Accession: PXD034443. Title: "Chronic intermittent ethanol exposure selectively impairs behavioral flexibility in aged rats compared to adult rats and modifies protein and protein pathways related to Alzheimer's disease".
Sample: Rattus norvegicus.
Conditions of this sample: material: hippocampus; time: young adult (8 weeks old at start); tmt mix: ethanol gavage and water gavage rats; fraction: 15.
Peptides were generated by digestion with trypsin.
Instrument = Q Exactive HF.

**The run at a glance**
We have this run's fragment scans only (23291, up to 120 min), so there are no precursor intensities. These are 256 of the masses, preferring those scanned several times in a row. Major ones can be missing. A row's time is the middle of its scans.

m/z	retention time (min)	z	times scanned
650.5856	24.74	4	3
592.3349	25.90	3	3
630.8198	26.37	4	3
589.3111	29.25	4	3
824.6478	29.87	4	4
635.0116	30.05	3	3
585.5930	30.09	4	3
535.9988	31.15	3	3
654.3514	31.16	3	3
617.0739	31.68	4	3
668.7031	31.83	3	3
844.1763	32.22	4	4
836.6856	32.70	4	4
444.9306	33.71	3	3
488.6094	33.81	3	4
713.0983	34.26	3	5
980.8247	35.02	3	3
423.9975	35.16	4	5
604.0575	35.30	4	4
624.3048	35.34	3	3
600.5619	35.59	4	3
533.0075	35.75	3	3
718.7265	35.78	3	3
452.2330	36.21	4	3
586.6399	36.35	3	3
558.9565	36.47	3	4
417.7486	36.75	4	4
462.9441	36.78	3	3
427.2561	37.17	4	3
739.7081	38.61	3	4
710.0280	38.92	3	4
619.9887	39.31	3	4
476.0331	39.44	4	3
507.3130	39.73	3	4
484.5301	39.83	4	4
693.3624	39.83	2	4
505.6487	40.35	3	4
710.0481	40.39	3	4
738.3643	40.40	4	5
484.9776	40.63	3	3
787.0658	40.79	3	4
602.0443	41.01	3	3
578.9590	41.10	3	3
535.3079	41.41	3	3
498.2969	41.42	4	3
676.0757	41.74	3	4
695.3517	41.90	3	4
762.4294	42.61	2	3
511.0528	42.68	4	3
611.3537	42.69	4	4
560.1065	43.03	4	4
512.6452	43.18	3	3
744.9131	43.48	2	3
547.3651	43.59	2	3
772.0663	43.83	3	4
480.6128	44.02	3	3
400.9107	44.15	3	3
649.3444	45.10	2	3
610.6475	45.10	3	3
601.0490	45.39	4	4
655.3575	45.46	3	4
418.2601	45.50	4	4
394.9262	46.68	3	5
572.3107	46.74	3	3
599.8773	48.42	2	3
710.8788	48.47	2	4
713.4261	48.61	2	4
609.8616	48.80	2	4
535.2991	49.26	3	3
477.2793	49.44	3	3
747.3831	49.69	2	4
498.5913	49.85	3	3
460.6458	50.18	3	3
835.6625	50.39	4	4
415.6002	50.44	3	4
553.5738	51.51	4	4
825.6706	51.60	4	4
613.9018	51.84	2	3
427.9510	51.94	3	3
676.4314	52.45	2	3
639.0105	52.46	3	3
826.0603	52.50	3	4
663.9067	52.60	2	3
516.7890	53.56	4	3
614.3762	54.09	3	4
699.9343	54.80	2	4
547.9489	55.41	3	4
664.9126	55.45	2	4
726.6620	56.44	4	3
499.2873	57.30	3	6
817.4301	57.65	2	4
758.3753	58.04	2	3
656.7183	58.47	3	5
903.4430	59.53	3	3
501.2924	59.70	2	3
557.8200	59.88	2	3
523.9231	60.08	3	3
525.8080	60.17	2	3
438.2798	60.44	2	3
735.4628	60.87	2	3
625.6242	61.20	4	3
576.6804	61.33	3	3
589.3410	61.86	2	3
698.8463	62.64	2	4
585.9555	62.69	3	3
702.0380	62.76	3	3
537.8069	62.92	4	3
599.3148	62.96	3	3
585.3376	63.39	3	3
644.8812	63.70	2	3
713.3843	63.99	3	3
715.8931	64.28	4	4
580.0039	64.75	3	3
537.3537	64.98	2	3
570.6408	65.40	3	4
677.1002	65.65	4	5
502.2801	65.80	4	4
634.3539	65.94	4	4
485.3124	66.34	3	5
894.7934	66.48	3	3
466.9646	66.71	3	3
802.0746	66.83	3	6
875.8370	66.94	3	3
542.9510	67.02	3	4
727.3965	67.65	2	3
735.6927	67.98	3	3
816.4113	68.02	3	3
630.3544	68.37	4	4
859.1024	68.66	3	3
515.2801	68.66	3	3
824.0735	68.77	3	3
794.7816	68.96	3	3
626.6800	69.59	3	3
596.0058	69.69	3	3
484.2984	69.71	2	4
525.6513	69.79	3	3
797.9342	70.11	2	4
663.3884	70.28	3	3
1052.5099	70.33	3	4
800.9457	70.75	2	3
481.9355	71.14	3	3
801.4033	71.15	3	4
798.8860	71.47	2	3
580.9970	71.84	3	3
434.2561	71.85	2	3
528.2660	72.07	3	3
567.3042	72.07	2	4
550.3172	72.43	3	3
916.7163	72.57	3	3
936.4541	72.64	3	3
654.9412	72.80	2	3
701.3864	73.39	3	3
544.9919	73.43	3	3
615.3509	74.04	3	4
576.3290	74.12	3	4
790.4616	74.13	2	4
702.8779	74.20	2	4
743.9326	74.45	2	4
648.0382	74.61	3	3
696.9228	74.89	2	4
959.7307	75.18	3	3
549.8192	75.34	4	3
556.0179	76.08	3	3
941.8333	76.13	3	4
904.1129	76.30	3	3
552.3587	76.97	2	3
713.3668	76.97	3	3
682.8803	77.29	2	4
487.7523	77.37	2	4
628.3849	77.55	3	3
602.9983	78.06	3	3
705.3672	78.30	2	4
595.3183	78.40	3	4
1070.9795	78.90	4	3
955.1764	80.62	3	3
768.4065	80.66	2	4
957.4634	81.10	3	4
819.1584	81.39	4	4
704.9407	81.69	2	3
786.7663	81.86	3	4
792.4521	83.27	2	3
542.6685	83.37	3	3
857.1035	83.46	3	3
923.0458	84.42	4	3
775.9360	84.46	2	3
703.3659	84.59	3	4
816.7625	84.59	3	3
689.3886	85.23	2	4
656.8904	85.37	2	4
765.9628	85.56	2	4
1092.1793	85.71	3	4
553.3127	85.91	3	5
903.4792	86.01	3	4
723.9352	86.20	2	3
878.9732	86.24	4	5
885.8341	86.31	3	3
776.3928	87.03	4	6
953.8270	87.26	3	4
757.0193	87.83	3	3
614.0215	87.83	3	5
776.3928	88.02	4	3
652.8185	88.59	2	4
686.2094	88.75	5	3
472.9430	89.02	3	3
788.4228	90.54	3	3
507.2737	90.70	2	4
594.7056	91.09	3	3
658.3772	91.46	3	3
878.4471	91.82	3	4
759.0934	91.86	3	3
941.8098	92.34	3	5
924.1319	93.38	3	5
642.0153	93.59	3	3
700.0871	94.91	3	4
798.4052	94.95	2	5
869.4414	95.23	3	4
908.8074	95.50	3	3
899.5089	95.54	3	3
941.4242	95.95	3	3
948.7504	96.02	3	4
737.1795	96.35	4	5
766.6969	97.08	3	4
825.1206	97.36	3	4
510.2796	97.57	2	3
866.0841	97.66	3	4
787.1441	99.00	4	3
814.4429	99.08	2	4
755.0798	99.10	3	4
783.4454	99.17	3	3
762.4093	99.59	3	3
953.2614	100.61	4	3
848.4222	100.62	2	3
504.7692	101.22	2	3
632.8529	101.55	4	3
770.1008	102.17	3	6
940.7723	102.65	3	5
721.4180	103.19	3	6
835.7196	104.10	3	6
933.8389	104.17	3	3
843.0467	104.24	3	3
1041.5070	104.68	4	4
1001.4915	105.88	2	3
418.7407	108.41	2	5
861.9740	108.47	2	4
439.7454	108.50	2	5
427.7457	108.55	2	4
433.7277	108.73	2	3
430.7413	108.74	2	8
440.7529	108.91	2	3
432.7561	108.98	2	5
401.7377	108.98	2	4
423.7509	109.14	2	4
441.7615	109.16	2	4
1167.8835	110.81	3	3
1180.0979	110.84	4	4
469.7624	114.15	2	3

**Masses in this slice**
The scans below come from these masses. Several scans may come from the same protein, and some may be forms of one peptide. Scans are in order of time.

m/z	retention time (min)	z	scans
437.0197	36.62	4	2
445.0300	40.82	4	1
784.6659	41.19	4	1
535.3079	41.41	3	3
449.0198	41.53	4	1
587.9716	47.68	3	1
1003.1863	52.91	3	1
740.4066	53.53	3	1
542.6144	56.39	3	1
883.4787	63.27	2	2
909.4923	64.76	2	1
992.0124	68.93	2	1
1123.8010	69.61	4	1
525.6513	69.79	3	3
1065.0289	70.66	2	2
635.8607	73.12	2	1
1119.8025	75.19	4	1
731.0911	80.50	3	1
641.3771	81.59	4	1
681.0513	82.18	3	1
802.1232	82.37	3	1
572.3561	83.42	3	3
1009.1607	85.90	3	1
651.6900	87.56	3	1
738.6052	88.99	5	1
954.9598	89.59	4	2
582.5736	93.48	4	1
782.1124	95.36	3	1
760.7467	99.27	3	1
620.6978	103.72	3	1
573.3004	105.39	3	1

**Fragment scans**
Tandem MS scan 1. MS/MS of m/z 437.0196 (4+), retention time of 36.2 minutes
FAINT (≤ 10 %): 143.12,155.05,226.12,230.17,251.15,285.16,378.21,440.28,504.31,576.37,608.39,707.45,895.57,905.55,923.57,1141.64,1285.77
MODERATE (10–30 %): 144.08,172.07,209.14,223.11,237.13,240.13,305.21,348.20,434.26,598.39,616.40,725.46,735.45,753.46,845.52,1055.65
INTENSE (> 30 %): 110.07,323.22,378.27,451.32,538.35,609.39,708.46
Peaks accounted for: immonium H 110.07; int HV-CO 209.14; int HV 237.13; int LH 251.15; cleaved tag 305.21; int PLH 348.20; y(1) 451.32; y(2) 538.35; y(3) 609.39; y(4) 708.46; y(5) 845.52; y(7) 1055.65
Top hit: [TMTpro]-NGITPLHVASK[TMTpro], 99%

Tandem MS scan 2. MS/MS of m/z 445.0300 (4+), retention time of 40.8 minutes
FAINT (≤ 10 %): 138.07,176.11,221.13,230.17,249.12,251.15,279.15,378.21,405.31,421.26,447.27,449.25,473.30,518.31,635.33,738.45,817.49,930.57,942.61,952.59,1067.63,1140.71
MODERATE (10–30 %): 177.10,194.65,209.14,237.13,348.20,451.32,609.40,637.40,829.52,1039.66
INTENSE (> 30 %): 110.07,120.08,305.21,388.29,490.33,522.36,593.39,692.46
Peaks accounted for: immonium H 110.07; immonium F 120.08; int HV-CO 209.14; int FT-CO 221.13; int HV 237.13; int FT 249.12; int LH 251.15; cleaved tag 305.21; int PLH 348.20; a(1) 405.31; int LHVA 421.26; int PLHV 447.27; int TPLH 449.25; y(1) 451.32; b(2)-NH3 473.30; b(2) 490.33; int PLHVA 518.31; y(2) 522.36; y(3) 593.39; a(3) 609.40; b(3) 637.40; y(4) 692.46; b(4) 738.45; b(5)-H2O 817.49; y(5) 829.52; b(6)-H2O 930.57; y(6) 942.61; y(7) 1039.66; b(7)-H2O 1067.63; y(8) 1140.71
Top hit: [TMTpro]-KGFTPLHVAAK[TMTpro], 95%

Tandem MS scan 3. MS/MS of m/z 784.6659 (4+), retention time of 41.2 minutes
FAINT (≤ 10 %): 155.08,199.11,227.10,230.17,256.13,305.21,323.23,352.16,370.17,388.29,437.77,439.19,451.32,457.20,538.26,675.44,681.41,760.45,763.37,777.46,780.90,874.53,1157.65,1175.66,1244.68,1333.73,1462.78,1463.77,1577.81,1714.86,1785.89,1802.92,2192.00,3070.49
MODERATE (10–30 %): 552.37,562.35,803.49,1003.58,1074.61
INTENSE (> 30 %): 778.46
Peaks accounted for: int PG 155.08; int PE-CO 199.11; int PE 227.10; int PGT 256.13; cleaved tag 305.21; int PGTN 370.17; b(5)^2 437.77; y(1) 451.32; int PGTNS 457.20; y(2) 552.37; b(2) 562.35; b(3) 675.44; y(3) 681.41; y(4)-H2O 760.45; y(4) 778.46; b(12)-NH3^2 780.90; b(4) 803.49; b(5) 874.53; b(6) 1003.58; b(7) 1074.61; b(8)-H2O 1157.65; b(8) 1175.66; b(9)-H2O 1244.68; y(10) 1333.73; b(11) 1463.77; b(12) 1577.81; b(14)-NH3 1714.86; b(15)-NH3 1785.89; b(15) 1802.92
Top hit: K[TMTpro]ELQAEATSSNNPGAPGTNSVPETK[TMTpro], 85%; [TMTpro]-KELQAEATSSNNPGAPGTNSVPETK[TMTpro], 10%

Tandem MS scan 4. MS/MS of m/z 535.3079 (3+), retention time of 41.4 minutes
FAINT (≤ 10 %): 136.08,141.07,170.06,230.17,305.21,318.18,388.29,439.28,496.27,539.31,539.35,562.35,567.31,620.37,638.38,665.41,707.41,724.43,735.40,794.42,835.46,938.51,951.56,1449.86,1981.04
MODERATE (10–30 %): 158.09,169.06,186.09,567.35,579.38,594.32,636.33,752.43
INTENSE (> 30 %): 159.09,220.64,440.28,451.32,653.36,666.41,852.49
Peaks accounted for: immonium Y 136.08; immonium W 159.09; cleaved tag 305.21; y(1) 451.32; y(2)-NH3 562.35; y(2) 579.38; b(3)-NH3 636.33; b(3) 653.36; y(3) 666.41; a(4) 724.43; b(4)-NH3 735.40; b(4) 752.43; y(4)-NH3 835.46; y(4) 852.49; b(5) 938.51; y(5) 951.56
Top hit: [TMTpro]-NAYVWSQK[TMTpro], 99%

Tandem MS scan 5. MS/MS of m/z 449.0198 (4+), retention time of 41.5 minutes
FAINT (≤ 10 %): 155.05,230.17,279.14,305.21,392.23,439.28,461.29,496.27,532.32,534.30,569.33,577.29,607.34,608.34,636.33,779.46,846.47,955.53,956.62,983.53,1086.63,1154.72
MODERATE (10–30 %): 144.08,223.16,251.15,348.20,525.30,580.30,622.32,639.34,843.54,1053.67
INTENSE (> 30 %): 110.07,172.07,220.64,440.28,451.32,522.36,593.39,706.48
Peaks accounted for: immonium H 110.07; int LH-CO 223.16; int LH 251.15; cleaved tag 305.21; int PLH 348.20; y(1) 451.32; int PLHI 461.29; y(2) 522.36; int PLHIA 532.32; y(3) 593.39; b(3)-NH3 622.32; b(3) 639.34; y(4) 706.48; y(5) 843.54; y(6) 956.62; y(7) 1053.67; y(8) 1154.72
Top hit: [TMTpro]-NGYTPLHIAAK[TMTpro], 99%

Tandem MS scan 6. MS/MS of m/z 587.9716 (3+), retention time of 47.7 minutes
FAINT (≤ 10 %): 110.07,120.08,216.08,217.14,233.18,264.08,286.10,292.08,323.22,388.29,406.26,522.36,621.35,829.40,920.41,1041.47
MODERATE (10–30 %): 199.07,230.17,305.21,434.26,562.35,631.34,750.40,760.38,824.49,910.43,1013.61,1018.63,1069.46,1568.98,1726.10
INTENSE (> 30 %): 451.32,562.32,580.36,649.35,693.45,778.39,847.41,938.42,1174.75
Peaks accounted for: int C[Carbamidomethyl]M-CO 264.08; int C[Carbamidomethyl]M 292.08; cleaved tag 305.21; a(1) 406.26; b(1) 434.26; y(1) 451.32; b(2) 562.32; y(2)-H2O 562.35; y(2) 580.36; a(3) 621.35; b(3)-H2O 631.34; b(3) 649.35; y(3) 693.45; a(4) 750.40; b(4)-H2O 760.38; b(4) 778.39; y(4) 824.49; a(5) 910.43; b(5)-H2O 920.41; b(5) 938.42; a(6) 1041.47; b(6) 1069.46
Top hit: [TMTpro]-EQSEC[Carbamidomethyl]MLEK[TMTpro], 99%

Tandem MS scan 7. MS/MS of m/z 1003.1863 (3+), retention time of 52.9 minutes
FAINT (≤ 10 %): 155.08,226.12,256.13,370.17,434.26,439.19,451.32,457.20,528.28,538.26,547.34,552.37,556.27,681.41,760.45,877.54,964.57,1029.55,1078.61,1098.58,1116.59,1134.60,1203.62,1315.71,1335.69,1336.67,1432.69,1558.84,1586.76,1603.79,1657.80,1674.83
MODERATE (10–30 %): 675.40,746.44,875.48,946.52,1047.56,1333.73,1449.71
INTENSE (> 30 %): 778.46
Against scan 3, the neutral mass is about 128.10 Da lighter. Recurring here: scan 3's y(1), y(2), y(3), y(4) and y(10). Moved by the same mass: that scan's b(2) to 434.26 (b(1) here), b(3) to 547.34 (b(2) here), b(4) to 675.40 (b(3) here), b(5) to 746.44 (b(4) here), b(6) to 875.48 (b(5) here).
Peaks accounted for: int PG 155.08; int PGA 226.12; int PGT 256.13; int PGTN 370.17; b(1) 434.26; y(1) 451.32; int PGTNS 457.20; b(2) 547.34; y(2) 552.37; int PGTNSV 556.27; b(3) 675.40; y(3) 681.41; b(4) 746.44; y(4)-H2O 760.45; y(4) 778.46; b(5) 875.48; y(5) 877.54; b(6) 946.52; y(6) 964.57; b(7)-H2O 1029.55; b(7) 1047.56; y(7) 1078.61; b(8)-H2O 1116.59; b(8) 1134.60; b(9)-H2O 1203.62; y(10)-H2O 1315.71; y(10) 1333.73; b(11)-NH3 1432.69; b(11) 1449.71; y(13) 1558.84; b(13)-NH3 1586.76; b(13) 1603.79; b(14)-NH3 1657.80; b(14) 1674.83
Top hit: [TMTpro]-ELQAEATSSNNPGAPGTNSVPETK[TMTpro], 99%

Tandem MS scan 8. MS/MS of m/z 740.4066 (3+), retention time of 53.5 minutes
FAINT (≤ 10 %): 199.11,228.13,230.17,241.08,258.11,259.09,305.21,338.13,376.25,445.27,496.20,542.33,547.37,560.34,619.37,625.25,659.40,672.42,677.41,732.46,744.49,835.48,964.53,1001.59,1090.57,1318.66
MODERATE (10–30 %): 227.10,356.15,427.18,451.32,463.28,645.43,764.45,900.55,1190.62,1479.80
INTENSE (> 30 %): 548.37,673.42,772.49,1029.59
Peaks accounted for: int EP-CO 199.11; int EP 227.10; int VQ 228.13; int EE-H2O 241.08; int QE 258.11; int EE 259.09; cleaved tag 305.21; int EPE-H2O 338.13; int EPE 356.15; b(1) 376.25; int PEEA 427.18; b(2)-H2O 445.27; y(1) 451.32; b(2) 463.28; b(3)-H2O 542.33; y(2) 548.37; b(3) 560.34; a(4) 645.43; y(3)-H2O 659.40; b(4) 673.42; y(3) 677.41; a(5) 744.49; y(4) 764.45; b(5) 772.49; y(5) 835.48; b(6) 900.55; y(6) 964.53; a(7) 1001.59; b(7) 1029.59; y(8) 1190.62
Top hit: [TMTpro]-ASPIVQEPEEASEPK[TMTpro], 99%

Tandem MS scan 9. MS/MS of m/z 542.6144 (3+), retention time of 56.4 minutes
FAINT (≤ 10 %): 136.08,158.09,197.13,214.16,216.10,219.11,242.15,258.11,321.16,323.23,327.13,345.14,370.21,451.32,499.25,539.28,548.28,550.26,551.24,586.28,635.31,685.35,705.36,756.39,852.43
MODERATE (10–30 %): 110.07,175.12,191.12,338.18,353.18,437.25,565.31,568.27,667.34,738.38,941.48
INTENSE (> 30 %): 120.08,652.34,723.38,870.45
Peaks accounted for: immonium F 120.08; immonium Y 136.08; y(1)-NH3 158.09; y(1) 175.12; int AF-CO 191.12; a(2) 214.16; int SQ 216.10; int AF 219.11; b(2) 242.15; int QE 258.11; y(2)-NH3 321.16; int QES-H2O 327.13; y(2) 338.18; int QES 345.14; b(3)-NH3 353.18; b(3) 370.21; y(3) 437.25; b(4) 499.25; y(4)-NH3 548.28; y(4) 565.31; b(5)-H2O 568.27; b(5) 586.28; y(5)-NH3 635.31; y(5) 652.34; b(6)-H2O 667.34; b(6) 685.35; y(6)-H2O 705.36; y(6) 723.38; b(7)-H2O 738.38; b(7) 756.39; y(7)-H2O 852.43; y(7) 870.45; y(8) 941.48
Top hit: QIQESVAFASQVYR, 99%

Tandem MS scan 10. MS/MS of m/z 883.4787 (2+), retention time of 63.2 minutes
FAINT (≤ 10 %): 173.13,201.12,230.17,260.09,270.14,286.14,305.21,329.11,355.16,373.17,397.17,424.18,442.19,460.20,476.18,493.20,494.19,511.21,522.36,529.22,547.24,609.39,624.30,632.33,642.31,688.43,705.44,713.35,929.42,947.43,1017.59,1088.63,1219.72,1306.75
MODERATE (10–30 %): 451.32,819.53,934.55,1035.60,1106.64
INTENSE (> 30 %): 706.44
Peaks accounted for: a(2) 173.13; b(2) 201.12; int GDS 260.09; int LGD 286.14; cleaved tag 305.21; b(4)-H2O 355.16; b(4) 373.17; b(5)-H2O 442.19; y(1) 451.32; b(5) 460.20; y(2) 522.36; b(6)-H2O 529.22; b(6) 547.24; y(3) 609.39; b(7)-H2O 642.31; y(4)-H2O 688.43; y(4) 706.44; b(8)-H2O 713.35; y(5) 819.53; b(10)-H2O 929.42; y(6) 934.55; b(10) 947.43; y(7)-H2O 1017.59; y(7) 1035.60; y(8)-H2O 1088.63; y(8) 1106.64; y(9) 1219.72; y(10) 1306.75
Top hit: SLGDSSLATDLPSAK[TMTpro], 99%

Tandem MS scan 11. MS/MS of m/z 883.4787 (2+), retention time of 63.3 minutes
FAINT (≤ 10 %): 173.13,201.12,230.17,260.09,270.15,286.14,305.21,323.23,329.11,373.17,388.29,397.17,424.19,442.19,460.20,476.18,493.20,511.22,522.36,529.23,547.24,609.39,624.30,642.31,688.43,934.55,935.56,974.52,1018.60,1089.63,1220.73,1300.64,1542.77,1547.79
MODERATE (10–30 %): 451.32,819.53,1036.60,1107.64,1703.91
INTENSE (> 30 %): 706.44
The same precursor as scan 10 and at about the same time. The peaks in common include that scan's b(5), b(6), y(1), y(2), y(3), y(4), y(5) and y(6).
Peaks accounted for: a(2) 173.13; b(2) 201.12; int GDS 260.09; int LGD 286.14; cleaved tag 305.21; b(4) 373.17; b(5)-H2O 442.19; y(1) 451.32; b(5) 460.20; y(2) 522.36; b(6)-H2O 529.23; b(6) 547.24; y(3) 609.39; b(7)-H2O 642.31; y(4)-H2O 688.43; y(4) 706.44; y(5) 819.53; y(6) 934.55
Top hit: SLGDSSLATDLPSAK[TMTpro], 99%

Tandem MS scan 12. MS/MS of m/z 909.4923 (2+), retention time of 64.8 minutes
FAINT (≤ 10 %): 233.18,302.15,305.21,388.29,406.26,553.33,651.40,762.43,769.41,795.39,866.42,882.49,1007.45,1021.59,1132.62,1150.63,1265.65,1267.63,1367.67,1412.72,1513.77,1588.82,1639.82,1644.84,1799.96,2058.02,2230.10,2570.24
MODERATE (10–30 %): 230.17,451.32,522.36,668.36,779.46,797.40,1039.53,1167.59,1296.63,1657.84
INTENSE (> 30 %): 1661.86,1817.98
Peaks accounted for: cleaved tag 305.21; b(1) 406.26; y(1) 451.32; y(2) 522.36; b(2) 553.33; y(3) 651.40; b(3) 668.36; y(4)-NH3 762.43; a(4) 769.41; y(4) 779.46; b(4) 797.40; y(6) 1021.59; b(6) 1039.53; y(7)-H2O 1132.62; y(7) 1150.63; b(7) 1167.59; y(8) 1265.65; b(8) 1296.63; b(9) 1367.67; y(9) 1412.72; prec 1817.98
Top hit: [TMTpro]-TFDELEQEAK[TMTpro], 99%

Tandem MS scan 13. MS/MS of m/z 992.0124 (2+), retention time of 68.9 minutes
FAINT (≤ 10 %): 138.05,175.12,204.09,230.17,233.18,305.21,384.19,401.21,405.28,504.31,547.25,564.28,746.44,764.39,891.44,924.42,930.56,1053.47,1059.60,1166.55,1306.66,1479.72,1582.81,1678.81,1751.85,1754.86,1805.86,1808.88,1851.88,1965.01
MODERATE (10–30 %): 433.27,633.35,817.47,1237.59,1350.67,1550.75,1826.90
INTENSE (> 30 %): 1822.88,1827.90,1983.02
Peaks accounted for: y(1) 175.12; cleaved tag 305.21; y(3)-NH3 384.19; y(3) 401.21; a(1) 405.28; b(1) 433.27; b(2) 504.31; y(4)-NH3 547.25; y(4) 564.28; b(3) 633.35; b(4) 746.44; y(6) 764.39; b(5) 817.47; y(7) 924.42; b(6) 930.56; y(8) 1053.47; b(7) 1059.60; y(9) 1166.55; y(10) 1237.59; b(9) 1306.66; y(11) 1350.67; y(12) 1479.72; y(13) 1550.75; b(11) 1582.81; prec 1983.02
Top hit: [TMTpro]-QAEIAIEC[Carbamidomethyl]SIYPER, 99%

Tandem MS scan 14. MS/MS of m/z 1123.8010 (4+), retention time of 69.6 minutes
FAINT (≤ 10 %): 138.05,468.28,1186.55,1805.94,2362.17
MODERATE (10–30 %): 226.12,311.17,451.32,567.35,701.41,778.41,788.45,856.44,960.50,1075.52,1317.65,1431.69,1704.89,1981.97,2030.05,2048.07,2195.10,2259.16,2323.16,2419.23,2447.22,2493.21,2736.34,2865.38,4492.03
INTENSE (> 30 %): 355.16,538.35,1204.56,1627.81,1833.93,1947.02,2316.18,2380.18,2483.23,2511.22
Peaks accounted for: int PQ 226.12; int PVN 311.17; int PQE 355.16; y(1) 451.32; b(1) 468.28; y(2) 538.35; b(2) 567.35; y(3) 701.41; y(4) 788.45; b(5) 856.44; y(6) 960.50; y(7) 1075.52; y(8)-H2O 1186.55; y(8) 1204.56; y(9) 1317.65; y(10) 1431.69; y(12) 1627.81; b(10) 1704.89; a(11) 1805.94; b(11) 1833.93; b(12) 1947.02; y(15) 1981.97; b(13)-H2O 2030.05; b(13) 2048.07; b(14) 2195.10; b(15)-CH4SO 2259.16; b(16)-CH4SO 2316.18; b(15) 2323.16; b(16)-H2O 2362.17; b(16) 2380.18; b(17)-CH4SO 2447.22; a(17) 2483.23; b(17)-H2O 2493.21; b(17) 2511.22; b(19) 2736.34; b(20) 2865.38
Top hit: [TMTpro]-YVSSDGTEK[TMTpro]EEITM[Oxidation]QGMPQEPVNIEDGDSYSK[TMTpro], 95%

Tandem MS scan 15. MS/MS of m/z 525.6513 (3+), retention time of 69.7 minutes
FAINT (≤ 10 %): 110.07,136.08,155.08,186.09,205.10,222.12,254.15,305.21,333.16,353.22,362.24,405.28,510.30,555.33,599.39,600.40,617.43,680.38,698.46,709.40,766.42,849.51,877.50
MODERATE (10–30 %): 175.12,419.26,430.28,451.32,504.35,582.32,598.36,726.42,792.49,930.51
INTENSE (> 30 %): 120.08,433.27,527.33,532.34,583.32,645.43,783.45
Peaks accounted for: immonium F 120.08; int PG 155.08; y(1) 175.12; int GQ 186.09; int FG 205.10; int PGV 254.15; cleaved tag 305.21; int FGQ 333.16; int PGVV 353.22; b(1) 362.24; a(2) 405.28; y(4) 430.28; b(2) 433.27; a(3) 504.35; y(5)-NH3 510.30; y(5) 527.33; b(3) 532.34; y(6) 598.36; a(4) 617.43; b(4) 645.43; y(7)-NH3 709.40; y(7) 726.42; y(8)-NH3 766.42; y(8) 783.45; b(5) 792.49; b(6) 849.51; y(9) 930.51
Top hit: [TMTpro]-GAVLFGQAPGVVR, 99%

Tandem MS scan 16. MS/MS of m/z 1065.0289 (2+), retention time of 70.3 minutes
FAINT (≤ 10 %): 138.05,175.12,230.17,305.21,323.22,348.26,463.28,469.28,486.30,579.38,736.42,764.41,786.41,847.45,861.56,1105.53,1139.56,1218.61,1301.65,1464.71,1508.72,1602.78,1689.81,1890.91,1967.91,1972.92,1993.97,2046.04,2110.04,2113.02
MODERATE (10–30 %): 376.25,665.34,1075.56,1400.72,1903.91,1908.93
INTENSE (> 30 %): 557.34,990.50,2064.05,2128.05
Peaks accounted for: y(1) 175.12; cleaved tag 305.21; a(1) 348.26; b(1) 376.25; b(2) 463.28; y(4)-NH3 469.28; y(4) 486.30; y(5) 557.34; b(4) 665.34; a(5) 736.42; b(5) 764.41; y(8) 786.41; b(6)-CH4SO 847.45; y(10) 990.50; b(8)-CH4SO 1075.56; y(11) 1105.53; b(8) 1139.56; y(12) 1218.61; y(13)-CH4SO 1301.65; y(14)-CH4SO 1400.72; y(14) 1464.71; b(13)-CH4SO 1508.72; y(16)-CH4SO 1602.78; y(17)-CH4SO 1689.81
Top hit: [TMTpro]-ASSDVM[Oxidation]LN[Deamidated]GFGGDAPTLR, 99%

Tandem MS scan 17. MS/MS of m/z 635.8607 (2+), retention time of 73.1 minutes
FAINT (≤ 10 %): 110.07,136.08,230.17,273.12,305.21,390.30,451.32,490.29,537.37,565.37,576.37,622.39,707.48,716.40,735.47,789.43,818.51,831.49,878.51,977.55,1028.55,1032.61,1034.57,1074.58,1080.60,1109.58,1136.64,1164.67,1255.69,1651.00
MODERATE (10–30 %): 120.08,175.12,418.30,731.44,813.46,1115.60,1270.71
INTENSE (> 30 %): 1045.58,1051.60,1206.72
Peaks accounted for: immonium F 120.08; y(1) 175.12; y(2)-NH3 273.12; cleaved tag 305.21; a(1) 390.30; b(1) 418.30; a(2) 537.37; b(2) 565.37; b(3) 622.39; a(4) 707.48; b(4) 735.47; y(7)-CH4SO 789.43; b(5)-CH4SO 818.51; b(7)-CH4SO 1032.61; prec 1270.71
Top hit: [TMTpro]-IFGLM[Oxidation]VDR, 90%

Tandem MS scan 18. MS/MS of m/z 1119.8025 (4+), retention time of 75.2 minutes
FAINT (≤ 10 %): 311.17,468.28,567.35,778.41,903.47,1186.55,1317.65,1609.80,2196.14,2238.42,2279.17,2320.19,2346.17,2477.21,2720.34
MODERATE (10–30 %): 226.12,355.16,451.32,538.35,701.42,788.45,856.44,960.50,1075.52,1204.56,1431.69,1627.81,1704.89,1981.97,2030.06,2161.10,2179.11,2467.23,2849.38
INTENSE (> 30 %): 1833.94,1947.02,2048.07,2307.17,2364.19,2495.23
Against scan 14, this peptide measures about 15.99 Da lighter. Shared peaks include scan 14's y(4), y(6), y(7), y(8), y(9), y(10), y(12) and y(15). Shifted by that mass: that scan's b(14) to 2179.11, b(15) to 2307.17, b(16) to 2364.19, b(17) to 2495.23, b(19) to 2720.34.
Peaks accounted for: int PQ 226.12; int PVN 311.17; int PQE 355.16; y(1) 451.32; b(1) 468.28; y(2) 538.35; b(2) 567.35; y(3) 701.42; y(4) 788.45; b(5) 856.44; y(5) 903.47; y(6) 960.50; y(7) 1075.52; y(8)-H2O 1186.55; y(8) 1204.56; y(9) 1317.65; y(10) 1431.69; y(12)-H2O 1609.80; y(12) 1627.81; b(10) 1704.89; b(11) 1833.94; b(12) 1947.02; y(15) 1981.97; b(13)-H2O 2030.06; b(13) 2048.07; b(14)-H2O 2161.10; b(14) 2179.11; a(15) 2279.17; b(15) 2307.17; b(16)-H2O 2346.17; b(16) 2364.19; a(17) 2467.23; b(17)-H2O 2477.21; b(17) 2495.23; b(19) 2720.34; b(20) 2849.38
Top hit: [TMTpro]-YVSSDGTEK[TMTpro]EEITMQGMPQEPVNIEDGDSYSK[TMTpro], 99%

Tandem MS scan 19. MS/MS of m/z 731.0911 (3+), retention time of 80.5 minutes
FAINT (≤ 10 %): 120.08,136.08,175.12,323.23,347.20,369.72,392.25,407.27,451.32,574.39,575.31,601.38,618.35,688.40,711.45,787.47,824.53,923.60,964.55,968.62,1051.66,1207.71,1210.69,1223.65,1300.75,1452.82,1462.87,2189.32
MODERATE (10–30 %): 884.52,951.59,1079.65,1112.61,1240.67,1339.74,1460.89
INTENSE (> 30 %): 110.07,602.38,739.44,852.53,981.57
Peaks accounted for: immonium H 110.07; y(1) 175.12; y(3) 347.20; b(1) 392.25; int PPVI 407.27; a(3) 574.39; y(5) 575.31; b(3) 602.38; y(6) 688.40; a(4) 711.45; b(4) 739.44; y(7) 787.47; a(5) 824.53; b(5) 852.53; y(8) 884.52; a(6) 923.60; b(6) 951.59; y(9)-NH3 964.55; y(9) 981.57; a(7) 1051.66; b(7) 1079.65; y(10) 1112.61; b(8) 1210.69; y(11)-NH3 1223.65; y(11) 1240.67; y(12) 1339.74; y(13) 1452.82
Top hit: [TMTpro]-SPLHLVQMPPVIVETAR, 99%

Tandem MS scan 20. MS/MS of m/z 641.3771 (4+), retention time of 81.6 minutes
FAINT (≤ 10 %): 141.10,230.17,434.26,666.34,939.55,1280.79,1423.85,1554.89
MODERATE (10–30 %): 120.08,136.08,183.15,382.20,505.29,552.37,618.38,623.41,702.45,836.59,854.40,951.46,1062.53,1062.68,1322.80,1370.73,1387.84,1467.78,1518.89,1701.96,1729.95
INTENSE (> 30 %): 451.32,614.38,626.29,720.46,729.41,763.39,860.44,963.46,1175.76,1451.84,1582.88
Peaks accounted for: immonium F 120.08; y(1) 451.32; y(2) 552.37; y(3) 623.41; y(4)-H2O 702.45; y(4) 720.46; b(2) 836.59; b(4) 1062.68; b(5) 1175.76; b(6) 1322.80; b(7)-CH4SO 1387.84; a(7) 1423.85; b(7) 1451.84; b(8)-CH4SO 1518.89; a(8) 1554.89; b(8) 1582.88; a(9) 1701.96; b(9) 1729.95
Top hit: [TMTpro]-K[TMTpro]VPELM[Oxidation]EMFLPATK[TMTpro], 98%

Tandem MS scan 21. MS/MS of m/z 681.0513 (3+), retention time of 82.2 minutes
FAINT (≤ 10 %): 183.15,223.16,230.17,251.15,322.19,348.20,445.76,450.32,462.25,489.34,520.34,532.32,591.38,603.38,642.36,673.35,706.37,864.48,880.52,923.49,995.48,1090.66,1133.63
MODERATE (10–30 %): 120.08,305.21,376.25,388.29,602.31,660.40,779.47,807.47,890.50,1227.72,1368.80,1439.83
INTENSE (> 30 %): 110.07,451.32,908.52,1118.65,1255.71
Peaks accounted for: immonium H 110.07; immonium F 120.08; int LH-CO 223.16; int LH 251.15; cleaved tag 305.21; int HIA 322.19; int PLH 348.20; b(1) 376.25; y(1) 451.32; y(5)^2 462.25; b(2) 489.34; int PLHIA 532.32; y(2) 602.31; b(3) 603.38; b(4) 660.40; y(3) 673.35; a(5) 779.47; b(5) 807.47; a(6) 880.52; b(6)-H2O 890.50; b(6) 908.52; y(5) 923.49; a(8) 1090.66; b(8) 1118.65; y(7) 1133.63; a(9) 1227.72; b(9) 1255.71; b(10) 1368.80; b(11) 1439.83
Top hit: [TMTpro]-ALNGFTPLHIAC[Trioxidation]K[TMTpro], 90%

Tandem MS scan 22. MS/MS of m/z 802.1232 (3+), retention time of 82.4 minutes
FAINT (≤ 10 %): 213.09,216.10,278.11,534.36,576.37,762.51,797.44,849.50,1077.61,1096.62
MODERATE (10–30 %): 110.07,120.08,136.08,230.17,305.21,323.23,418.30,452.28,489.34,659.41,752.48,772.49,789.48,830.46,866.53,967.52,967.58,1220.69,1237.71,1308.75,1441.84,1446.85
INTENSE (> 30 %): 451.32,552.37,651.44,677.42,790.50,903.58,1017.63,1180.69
Peaks accounted for: immonium Y 136.08; int TN 216.10; int NY 278.11; cleaved tag 305.21; b(1) 418.30; y(1) 451.32; b(2) 489.34; y(2)-H2O 534.36; y(2) 552.37; b(3) 576.37; y(3) 651.44; b(4)-H2O 659.41; b(4) 677.42; y(4) 752.48; a(5) 762.51; b(5)-H2O 772.49; b(5) 790.50; y(5)-NH3 849.50; y(5) 866.53; b(6) 903.58; y(6) 967.58; b(7) 1017.63; y(7) 1096.62; b(8) 1180.69; b(9)-NH3 1220.69; b(9) 1237.71; b(10) 1308.75
Top hit: [TMTpro]-IASTLLNYGAETNTVTK[TMTpro], 99%

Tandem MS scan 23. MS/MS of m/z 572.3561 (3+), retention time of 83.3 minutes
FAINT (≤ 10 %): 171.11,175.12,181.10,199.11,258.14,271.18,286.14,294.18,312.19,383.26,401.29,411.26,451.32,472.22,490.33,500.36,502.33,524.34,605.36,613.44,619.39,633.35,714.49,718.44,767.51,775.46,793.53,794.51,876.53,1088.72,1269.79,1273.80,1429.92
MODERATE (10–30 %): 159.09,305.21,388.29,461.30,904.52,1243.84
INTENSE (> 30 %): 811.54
Peaks accounted for: immonium W 159.09; int GI 171.11; y(1) 175.12; int PT-H2O 181.10; int PT 199.11; a(3) 258.14; y(2)-NH3 271.18; b(3) 286.14; int PTL-H2O 294.18; cleaved tag 305.21; int PTL 312.19; y(3) 401.29; int PTLV 411.26; b(4) 472.22; y(4) 500.36; int PTLVI 524.34; y(5) 613.44; int WK[TMTpro] 619.39; y(6) 714.49; y(7)-H2O 793.53; y(7)-NH3 794.51; y(7) 811.54; a(5) 876.53; b(5) 904.52; y(8) 1243.84; y(9) 1429.92
Top hit: DGIWK[TMTpro]PTLVILR, 99%

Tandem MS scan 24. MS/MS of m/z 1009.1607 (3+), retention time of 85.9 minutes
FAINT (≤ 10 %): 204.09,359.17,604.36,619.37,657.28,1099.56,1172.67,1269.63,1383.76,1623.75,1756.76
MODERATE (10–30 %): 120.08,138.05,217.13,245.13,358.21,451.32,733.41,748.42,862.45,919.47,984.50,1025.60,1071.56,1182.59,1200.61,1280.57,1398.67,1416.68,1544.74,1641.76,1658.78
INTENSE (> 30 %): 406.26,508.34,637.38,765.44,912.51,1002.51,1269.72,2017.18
Peaks accounted for: immonium F 120.08; int PF-CO 217.13; int PF 245.13; int PFL 358.21; int NPF 359.17; b(1) 406.26; y(1) 451.32; y(2) 508.34; b(3) 604.36; y(3)-H2O 619.37; y(3) 637.38; int PTSEQN 657.28; b(4) 733.41; y(4)-NH3 748.42; y(4) 765.44; b(5) 862.45; y(5) 912.51; b(6) 919.47; b(7)-H3PO4 1002.51; y(6) 1025.60; b(8)-H3PO4 1099.56; y(7) 1172.67; b(9)-H3PO4 1200.61; y(8) 1269.72; b(9)-H2O 1280.57; y(9) 1383.76; b(11)-H3PO4 1416.68; b(12)-H3PO4 1544.74; b(13)-H3PO4 1658.78; b(13) 1756.76
Top hit: [TMTpro]-TPTEEGT[Phospho]PTSEQNPFLFQEGK[TMTpro], 98%

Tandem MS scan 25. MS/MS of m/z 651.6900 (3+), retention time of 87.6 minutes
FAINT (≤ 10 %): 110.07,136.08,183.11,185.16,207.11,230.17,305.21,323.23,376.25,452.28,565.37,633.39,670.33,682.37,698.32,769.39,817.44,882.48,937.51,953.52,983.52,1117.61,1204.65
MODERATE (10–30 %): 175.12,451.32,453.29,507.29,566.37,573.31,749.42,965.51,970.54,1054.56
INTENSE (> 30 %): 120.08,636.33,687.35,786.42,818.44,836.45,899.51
Peaks accounted for: immonium F 120.08; y(1) 175.12; cleaved tag 305.21; b(1) 376.25; b(2) 507.29; y(5) 573.31; b(3) 636.33; y(6)-NH3 670.33; y(6) 687.35; b(4) 749.42; y(7)-NH3 769.39; y(7) 786.42; b(5)-H2O 818.44; b(5) 836.45; y(8)-NH3 882.48; y(8) 899.51; y(9)-NH3 953.52; b(6)-H2O 965.51; y(9) 970.54; b(6) 983.52; b(7) 1054.56; y(10) 1117.61; y(11) 1204.65
Top hit: [TMTpro]-AMELSFALVNGNNIR, 99%

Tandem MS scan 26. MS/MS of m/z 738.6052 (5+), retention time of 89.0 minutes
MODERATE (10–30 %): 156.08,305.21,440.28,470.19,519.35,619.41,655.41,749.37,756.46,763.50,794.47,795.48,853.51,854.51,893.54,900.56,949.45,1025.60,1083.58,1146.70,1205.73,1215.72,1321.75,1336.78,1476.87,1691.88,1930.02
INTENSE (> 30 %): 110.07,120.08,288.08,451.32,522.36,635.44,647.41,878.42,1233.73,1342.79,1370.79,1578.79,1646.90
Peaks accounted for: immonium H 110.07; immonium F 120.08; cleaved tag 305.21; b(8) 1146.70; a(9) 1205.73; b(9)-H2O 1215.72; b(9) 1233.73; y(9) 1336.78; a(10) 1342.79; b(10) 1370.79; b(12) 1646.90; y(14) 1930.02
Top hit: [TMTpro]-VFRPSALASHFELPSDFFSLTAEEVK[TMTpro]R, 60%; anything else, 40%

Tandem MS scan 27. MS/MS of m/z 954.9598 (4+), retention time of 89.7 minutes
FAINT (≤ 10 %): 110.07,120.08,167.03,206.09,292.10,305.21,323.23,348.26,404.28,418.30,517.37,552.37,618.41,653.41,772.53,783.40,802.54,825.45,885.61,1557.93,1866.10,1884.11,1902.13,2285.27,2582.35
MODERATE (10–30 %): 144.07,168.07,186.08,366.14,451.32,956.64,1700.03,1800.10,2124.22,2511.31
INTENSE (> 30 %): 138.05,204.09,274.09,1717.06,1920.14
Peaks accounted for: no assignments
Top hit: no peptide assigned

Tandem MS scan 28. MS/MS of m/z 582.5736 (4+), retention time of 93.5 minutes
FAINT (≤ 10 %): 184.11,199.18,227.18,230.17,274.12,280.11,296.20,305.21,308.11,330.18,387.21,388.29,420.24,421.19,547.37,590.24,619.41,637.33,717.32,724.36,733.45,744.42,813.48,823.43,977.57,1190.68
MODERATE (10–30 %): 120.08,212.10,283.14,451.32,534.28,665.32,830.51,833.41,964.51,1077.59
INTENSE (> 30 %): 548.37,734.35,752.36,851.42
Peaks accounted for: immonium F 120.08; int PN-CO 184.11; int IL-CO 199.18; int PN 212.10; int IL 227.18; int IC[Carbamidomethyl] 274.12; int C[Carbamidomethyl]F-CO 280.11; int PNA 283.14; cleaved tag 305.21; int C[Carbamidomethyl]F 308.11; int LIC[Carbamidomethyl] 387.21; b(1) 420.24; int IC[Carbamidomethyl]F 421.19; y(1) 451.32; b(2) 534.28; y(2) 548.37; y(3) 619.41; a(3) 637.33; b(3) 665.32; a(4) 724.36; y(4) 733.45; b(4)-H2O 734.35; b(4) 752.36; y(5)-NH3 813.48; a(5) 823.43; y(5) 830.51; b(5)-H2O 833.41; b(5) 851.42; b(6) 964.51; y(6) 977.57; b(7) 1077.59; b(8) 1190.68
Top hit: [TMTpro]-DNMSVILIC[Carbamidomethyl]FPNAPK[TMTpro], 99%

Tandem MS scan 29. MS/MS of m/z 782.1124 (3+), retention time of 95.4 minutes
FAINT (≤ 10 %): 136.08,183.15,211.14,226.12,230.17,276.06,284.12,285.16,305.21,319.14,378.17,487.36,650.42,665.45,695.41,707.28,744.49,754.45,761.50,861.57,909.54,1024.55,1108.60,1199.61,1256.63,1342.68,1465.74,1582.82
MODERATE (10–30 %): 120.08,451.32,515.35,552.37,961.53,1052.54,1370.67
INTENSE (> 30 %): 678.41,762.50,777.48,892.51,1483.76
Peaks accounted for: immonium F 120.08; immonium Y 136.08; int PL-CO 183.15; int PL 211.14; int DC[Carbamidomethyl] 276.06; int GNL 285.16; cleaved tag 305.21; int FGN 319.14; int YVD 378.17; y(1) 451.32; a(2) 487.36; b(2) 515.35; y(2) 552.37; a(3) 650.42; y(3) 665.45; b(3) 678.41; y(4)-H2O 744.49; y(4) 762.50; b(4) 777.48; y(5) 861.57; b(5) 892.51; a(6) 1024.55; b(6) 1052.54; b(7) 1199.61; b(8) 1256.63; a(9) 1342.68; b(9) 1370.67; b(10)-H2O 1465.74; b(10) 1483.76; b(11) 1582.82
Top hit: [TMTpro]-PIYVDC[Carbamidomethyl]FGNLVPLTK[TMTpro], 99%

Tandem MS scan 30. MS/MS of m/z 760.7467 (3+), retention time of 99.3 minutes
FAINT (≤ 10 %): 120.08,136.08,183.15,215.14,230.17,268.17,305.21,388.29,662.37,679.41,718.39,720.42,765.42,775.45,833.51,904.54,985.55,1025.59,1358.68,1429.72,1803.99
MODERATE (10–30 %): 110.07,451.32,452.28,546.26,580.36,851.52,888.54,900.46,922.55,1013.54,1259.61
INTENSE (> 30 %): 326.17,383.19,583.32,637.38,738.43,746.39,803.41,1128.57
Peaks accounted for: immonium F 120.08; immonium Y 136.08; int LT 215.14; int GPL 268.17; cleaved tag 305.21; int PLD 326.17; int GPLD 383.19; y(1) 451.32; b(1) 452.28; y(2) 580.36; b(2) 583.32; y(3) 637.38; a(3) 718.39; y(4)-H2O 720.42; y(4) 738.43; b(3) 746.39; b(4) 803.41; y(5)-H2O 833.51; y(5) 851.52; b(5) 900.46; y(6)-H2O 904.54; y(6) 922.55; a(6) 985.55; b(6) 1013.54; b(7) 1128.57; b(8) 1259.61; b(9) 1358.68; b(10) 1429.72
Top hit: [TMTpro]-FMYGPLDMVALTGEK[TMTpro], 99%

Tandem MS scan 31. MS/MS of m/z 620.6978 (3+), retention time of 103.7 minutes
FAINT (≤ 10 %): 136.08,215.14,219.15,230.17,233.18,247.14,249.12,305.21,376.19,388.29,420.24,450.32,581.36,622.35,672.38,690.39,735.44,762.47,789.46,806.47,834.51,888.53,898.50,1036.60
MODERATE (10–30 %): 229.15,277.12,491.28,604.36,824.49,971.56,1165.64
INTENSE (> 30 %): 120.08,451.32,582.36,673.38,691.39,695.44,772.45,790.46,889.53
Peaks accounted for: immonium F 120.08; int VF-CO 219.15; int VF 247.14; int FE-CO 249.12; int FE 277.12; cleaved tag 305.21; int VFE 376.19; b(1) 420.24; y(1) 451.32; b(2) 491.28; y(2) 582.36; b(3) 604.36; b(4)-H2O 673.38; b(4) 691.39; y(3) 695.44; a(5) 762.47; b(5)-H2O 772.45; b(5) 790.46; y(4)-H2O 806.47; y(4) 824.49; b(6) 889.53; y(5) 971.56; b(7) 1036.60; b(8) 1165.64
Top hit: [TMTpro]-DALSVVFEIMK[TMTpro], 99%

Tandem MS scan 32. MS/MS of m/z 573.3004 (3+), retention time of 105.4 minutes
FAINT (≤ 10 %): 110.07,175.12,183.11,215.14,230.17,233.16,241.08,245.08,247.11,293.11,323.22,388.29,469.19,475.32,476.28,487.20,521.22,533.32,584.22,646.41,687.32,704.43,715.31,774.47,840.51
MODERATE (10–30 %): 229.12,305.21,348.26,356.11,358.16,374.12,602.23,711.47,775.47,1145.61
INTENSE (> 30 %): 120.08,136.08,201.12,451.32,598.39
Peaks accounted for: immonium F 120.08; immonium Y 136.08; a(2) 201.12; b(2) 229.12; int ED 245.08; int YE 293.11; cleaved tag 305.21; int EED-H2O 356.11; b(3) 358.16; int EED 374.12; y(1) 451.32; b(4)-H2O 469.19; b(4) 487.20; int EDLY 521.22; b(5)-H2O 584.22; y(2) 598.39; b(5) 602.23; a(6) 687.32; y(3) 711.47; b(6) 715.31; y(4) 840.51
Top hit: DLEEDLYELFK[TMTpro], 99%

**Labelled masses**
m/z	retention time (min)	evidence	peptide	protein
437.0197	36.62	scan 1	[TMTpro]-NGITPLHVASK[TMTpro]	Ank2
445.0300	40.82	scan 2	[TMTpro]-KGFTPLHVAAK[TMTpro]	Ank2
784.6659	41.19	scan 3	K[TMTpro]ELQAEATSSNNPGAPGTNSVPETK[TMTpro] (site uncertain)	Ubxn6
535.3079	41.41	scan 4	[TMTpro]-NAYVWSQK[TMTpro]	Arpc1a
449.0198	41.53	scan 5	[TMTpro]-NGYTPLHIAAK[TMTpro]	Ank2
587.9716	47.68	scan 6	[TMTpro]-EQSEC[Carbamidomethyl]MLEK[TMTpro]	Hspa12b
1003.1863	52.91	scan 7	[TMTpro]-ELQAEATSSNNPGAPGTNSVPETK[TMTpro]	Ubxn6
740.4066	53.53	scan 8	[TMTpro]-ASPIVQEPEEASEPK[TMTpro]	Ank2
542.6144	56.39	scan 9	QIQESVAFASQVYR	Ank2
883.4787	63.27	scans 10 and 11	SLGDSSLATDLPSAK[TMTpro]	Ank2
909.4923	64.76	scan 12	[TMTpro]-TFDELEQEAK[TMTpro]	Ank2
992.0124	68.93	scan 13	[TMTpro]-QAEIAIEC[Carbamidomethyl]SIYPER	Pi4k2a
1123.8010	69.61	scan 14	[TMTpro]-YVSSDGTEK[TMTpro]EEITM[Oxidation]QGMPQEPVNIEDGDSYSK[TMTpro]	Ank2
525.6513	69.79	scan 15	[TMTpro]-GAVLFGQAPGVVR	Hspa12b
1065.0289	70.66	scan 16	[TMTpro]-ASSDVM[Oxidation]LN[Deamidated]GFGGDAPTLR	Ank2
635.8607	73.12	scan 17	[TMTpro]-IFGLM[Oxidation]VDR	Ank2
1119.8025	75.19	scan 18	[TMTpro]-YVSSDGTEK[TMTpro]EEITMQGMPQEPVNIEDGDSYSK[TMTpro]	Ank2
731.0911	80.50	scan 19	[TMTpro]-SPLHLVQMPPVIVETAR	Pi4k2a
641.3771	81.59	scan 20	[TMTpro]-K[TMTpro]VPELM[Oxidation]EMFLPATK[TMTpro]	Ap1g1
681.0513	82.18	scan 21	[TMTpro]-ALNGFTPLHIAC[Trioxidation]K[TMTpro]	Ank2
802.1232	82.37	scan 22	[TMTpro]-IASTLLNYGAETNTVTK[TMTpro]	Ank2
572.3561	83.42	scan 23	DGIWK[TMTpro]PTLVILR	Arpc1a
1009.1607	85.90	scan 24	[TMTpro]-TPTEEGT[Phospho]PTSEQNPFLFQEGK[TMTpro]	Ank2
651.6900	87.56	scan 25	[TMTpro]-AMELSFALVNGNNIR	Ap1g1
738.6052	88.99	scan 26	[TMTpro]-VFRPSALASHFELPSDFFSLTAEEVK[TMTpro]R (uncertain)	Ubxn6, if the peptide is right
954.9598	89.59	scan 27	unlabelled	-
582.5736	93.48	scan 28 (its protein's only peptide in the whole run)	[TMTpro]-DNMSVILIC[Carbamidomethyl]FPNAPK[TMTpro]	Ppm1a (rests on one peptide)
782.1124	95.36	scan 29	[TMTpro]-PIYVDC[Carbamidomethyl]FGNLVPLTK[TMTpro]	Ank2
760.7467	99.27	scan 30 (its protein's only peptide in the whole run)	[TMTpro]-FMYGPLDMVALTGEK[TMTpro]	Pitpnm3 (rests on one peptide)
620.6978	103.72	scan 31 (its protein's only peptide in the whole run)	[TMTpro]-DALSVVFEIMK[TMTpro]	Mrps27 (rests on one peptide)
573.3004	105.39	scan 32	DLEEDLYELFK[TMTpro]	Pi4k2a

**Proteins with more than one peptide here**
- Scans 1, 2, 5, 8, 9, 10, 11, 12, 14, 16, 17, 18, 21, 22, 24 and 29: 14 peptides of Ankyrin 2 (Ank2, A0A0G2KAS9). These scans cover residues 280-290, 410-422, 577-587, 643-653, 659-675, 1257-1274, 1321-1334, 1395-1409, 2609-2618, 3077-3084, 3098-3118, 3817-3831, 3902-3933 and 3990-4004 of its 4013 residues.
- Scans 3 and 7: 2 peptides of UBX domain protein 6 (Ubxn6, A0A0G2K012). These scans cover residues 168-192 of its 524 residues. Scan 26 may belong here too.
- Scans 4 and 23: 2 peptides of Actin-related protein 2/3 complex subunit 1A (Arpc1a, Q99PD4). These scans cover residues 75-94 of its 370 residues.
- Scans 6 and 15: 2 peptides of Heat shock protein family A (Hsp70) member 12B (Hspa12b, A0A8I5Y935). These scans cover residues 190-198 and 543-555 of its 705 residues.
- Scans 13, 19 and 32: 3 peptides of Phosphatidylinositol 4-kinase type 2-alpha (Pi4k2a, Q99M64). These scans cover residues 115-128, 395-405 and 438-454 of its 478 residues.
- Scans 20 and 25: 2 peptides of AP-1 complex subunit gamma (Ap1g1, A0A8I5Y697). These scans cover residues 195-208 and 393-407 of its 850 residues.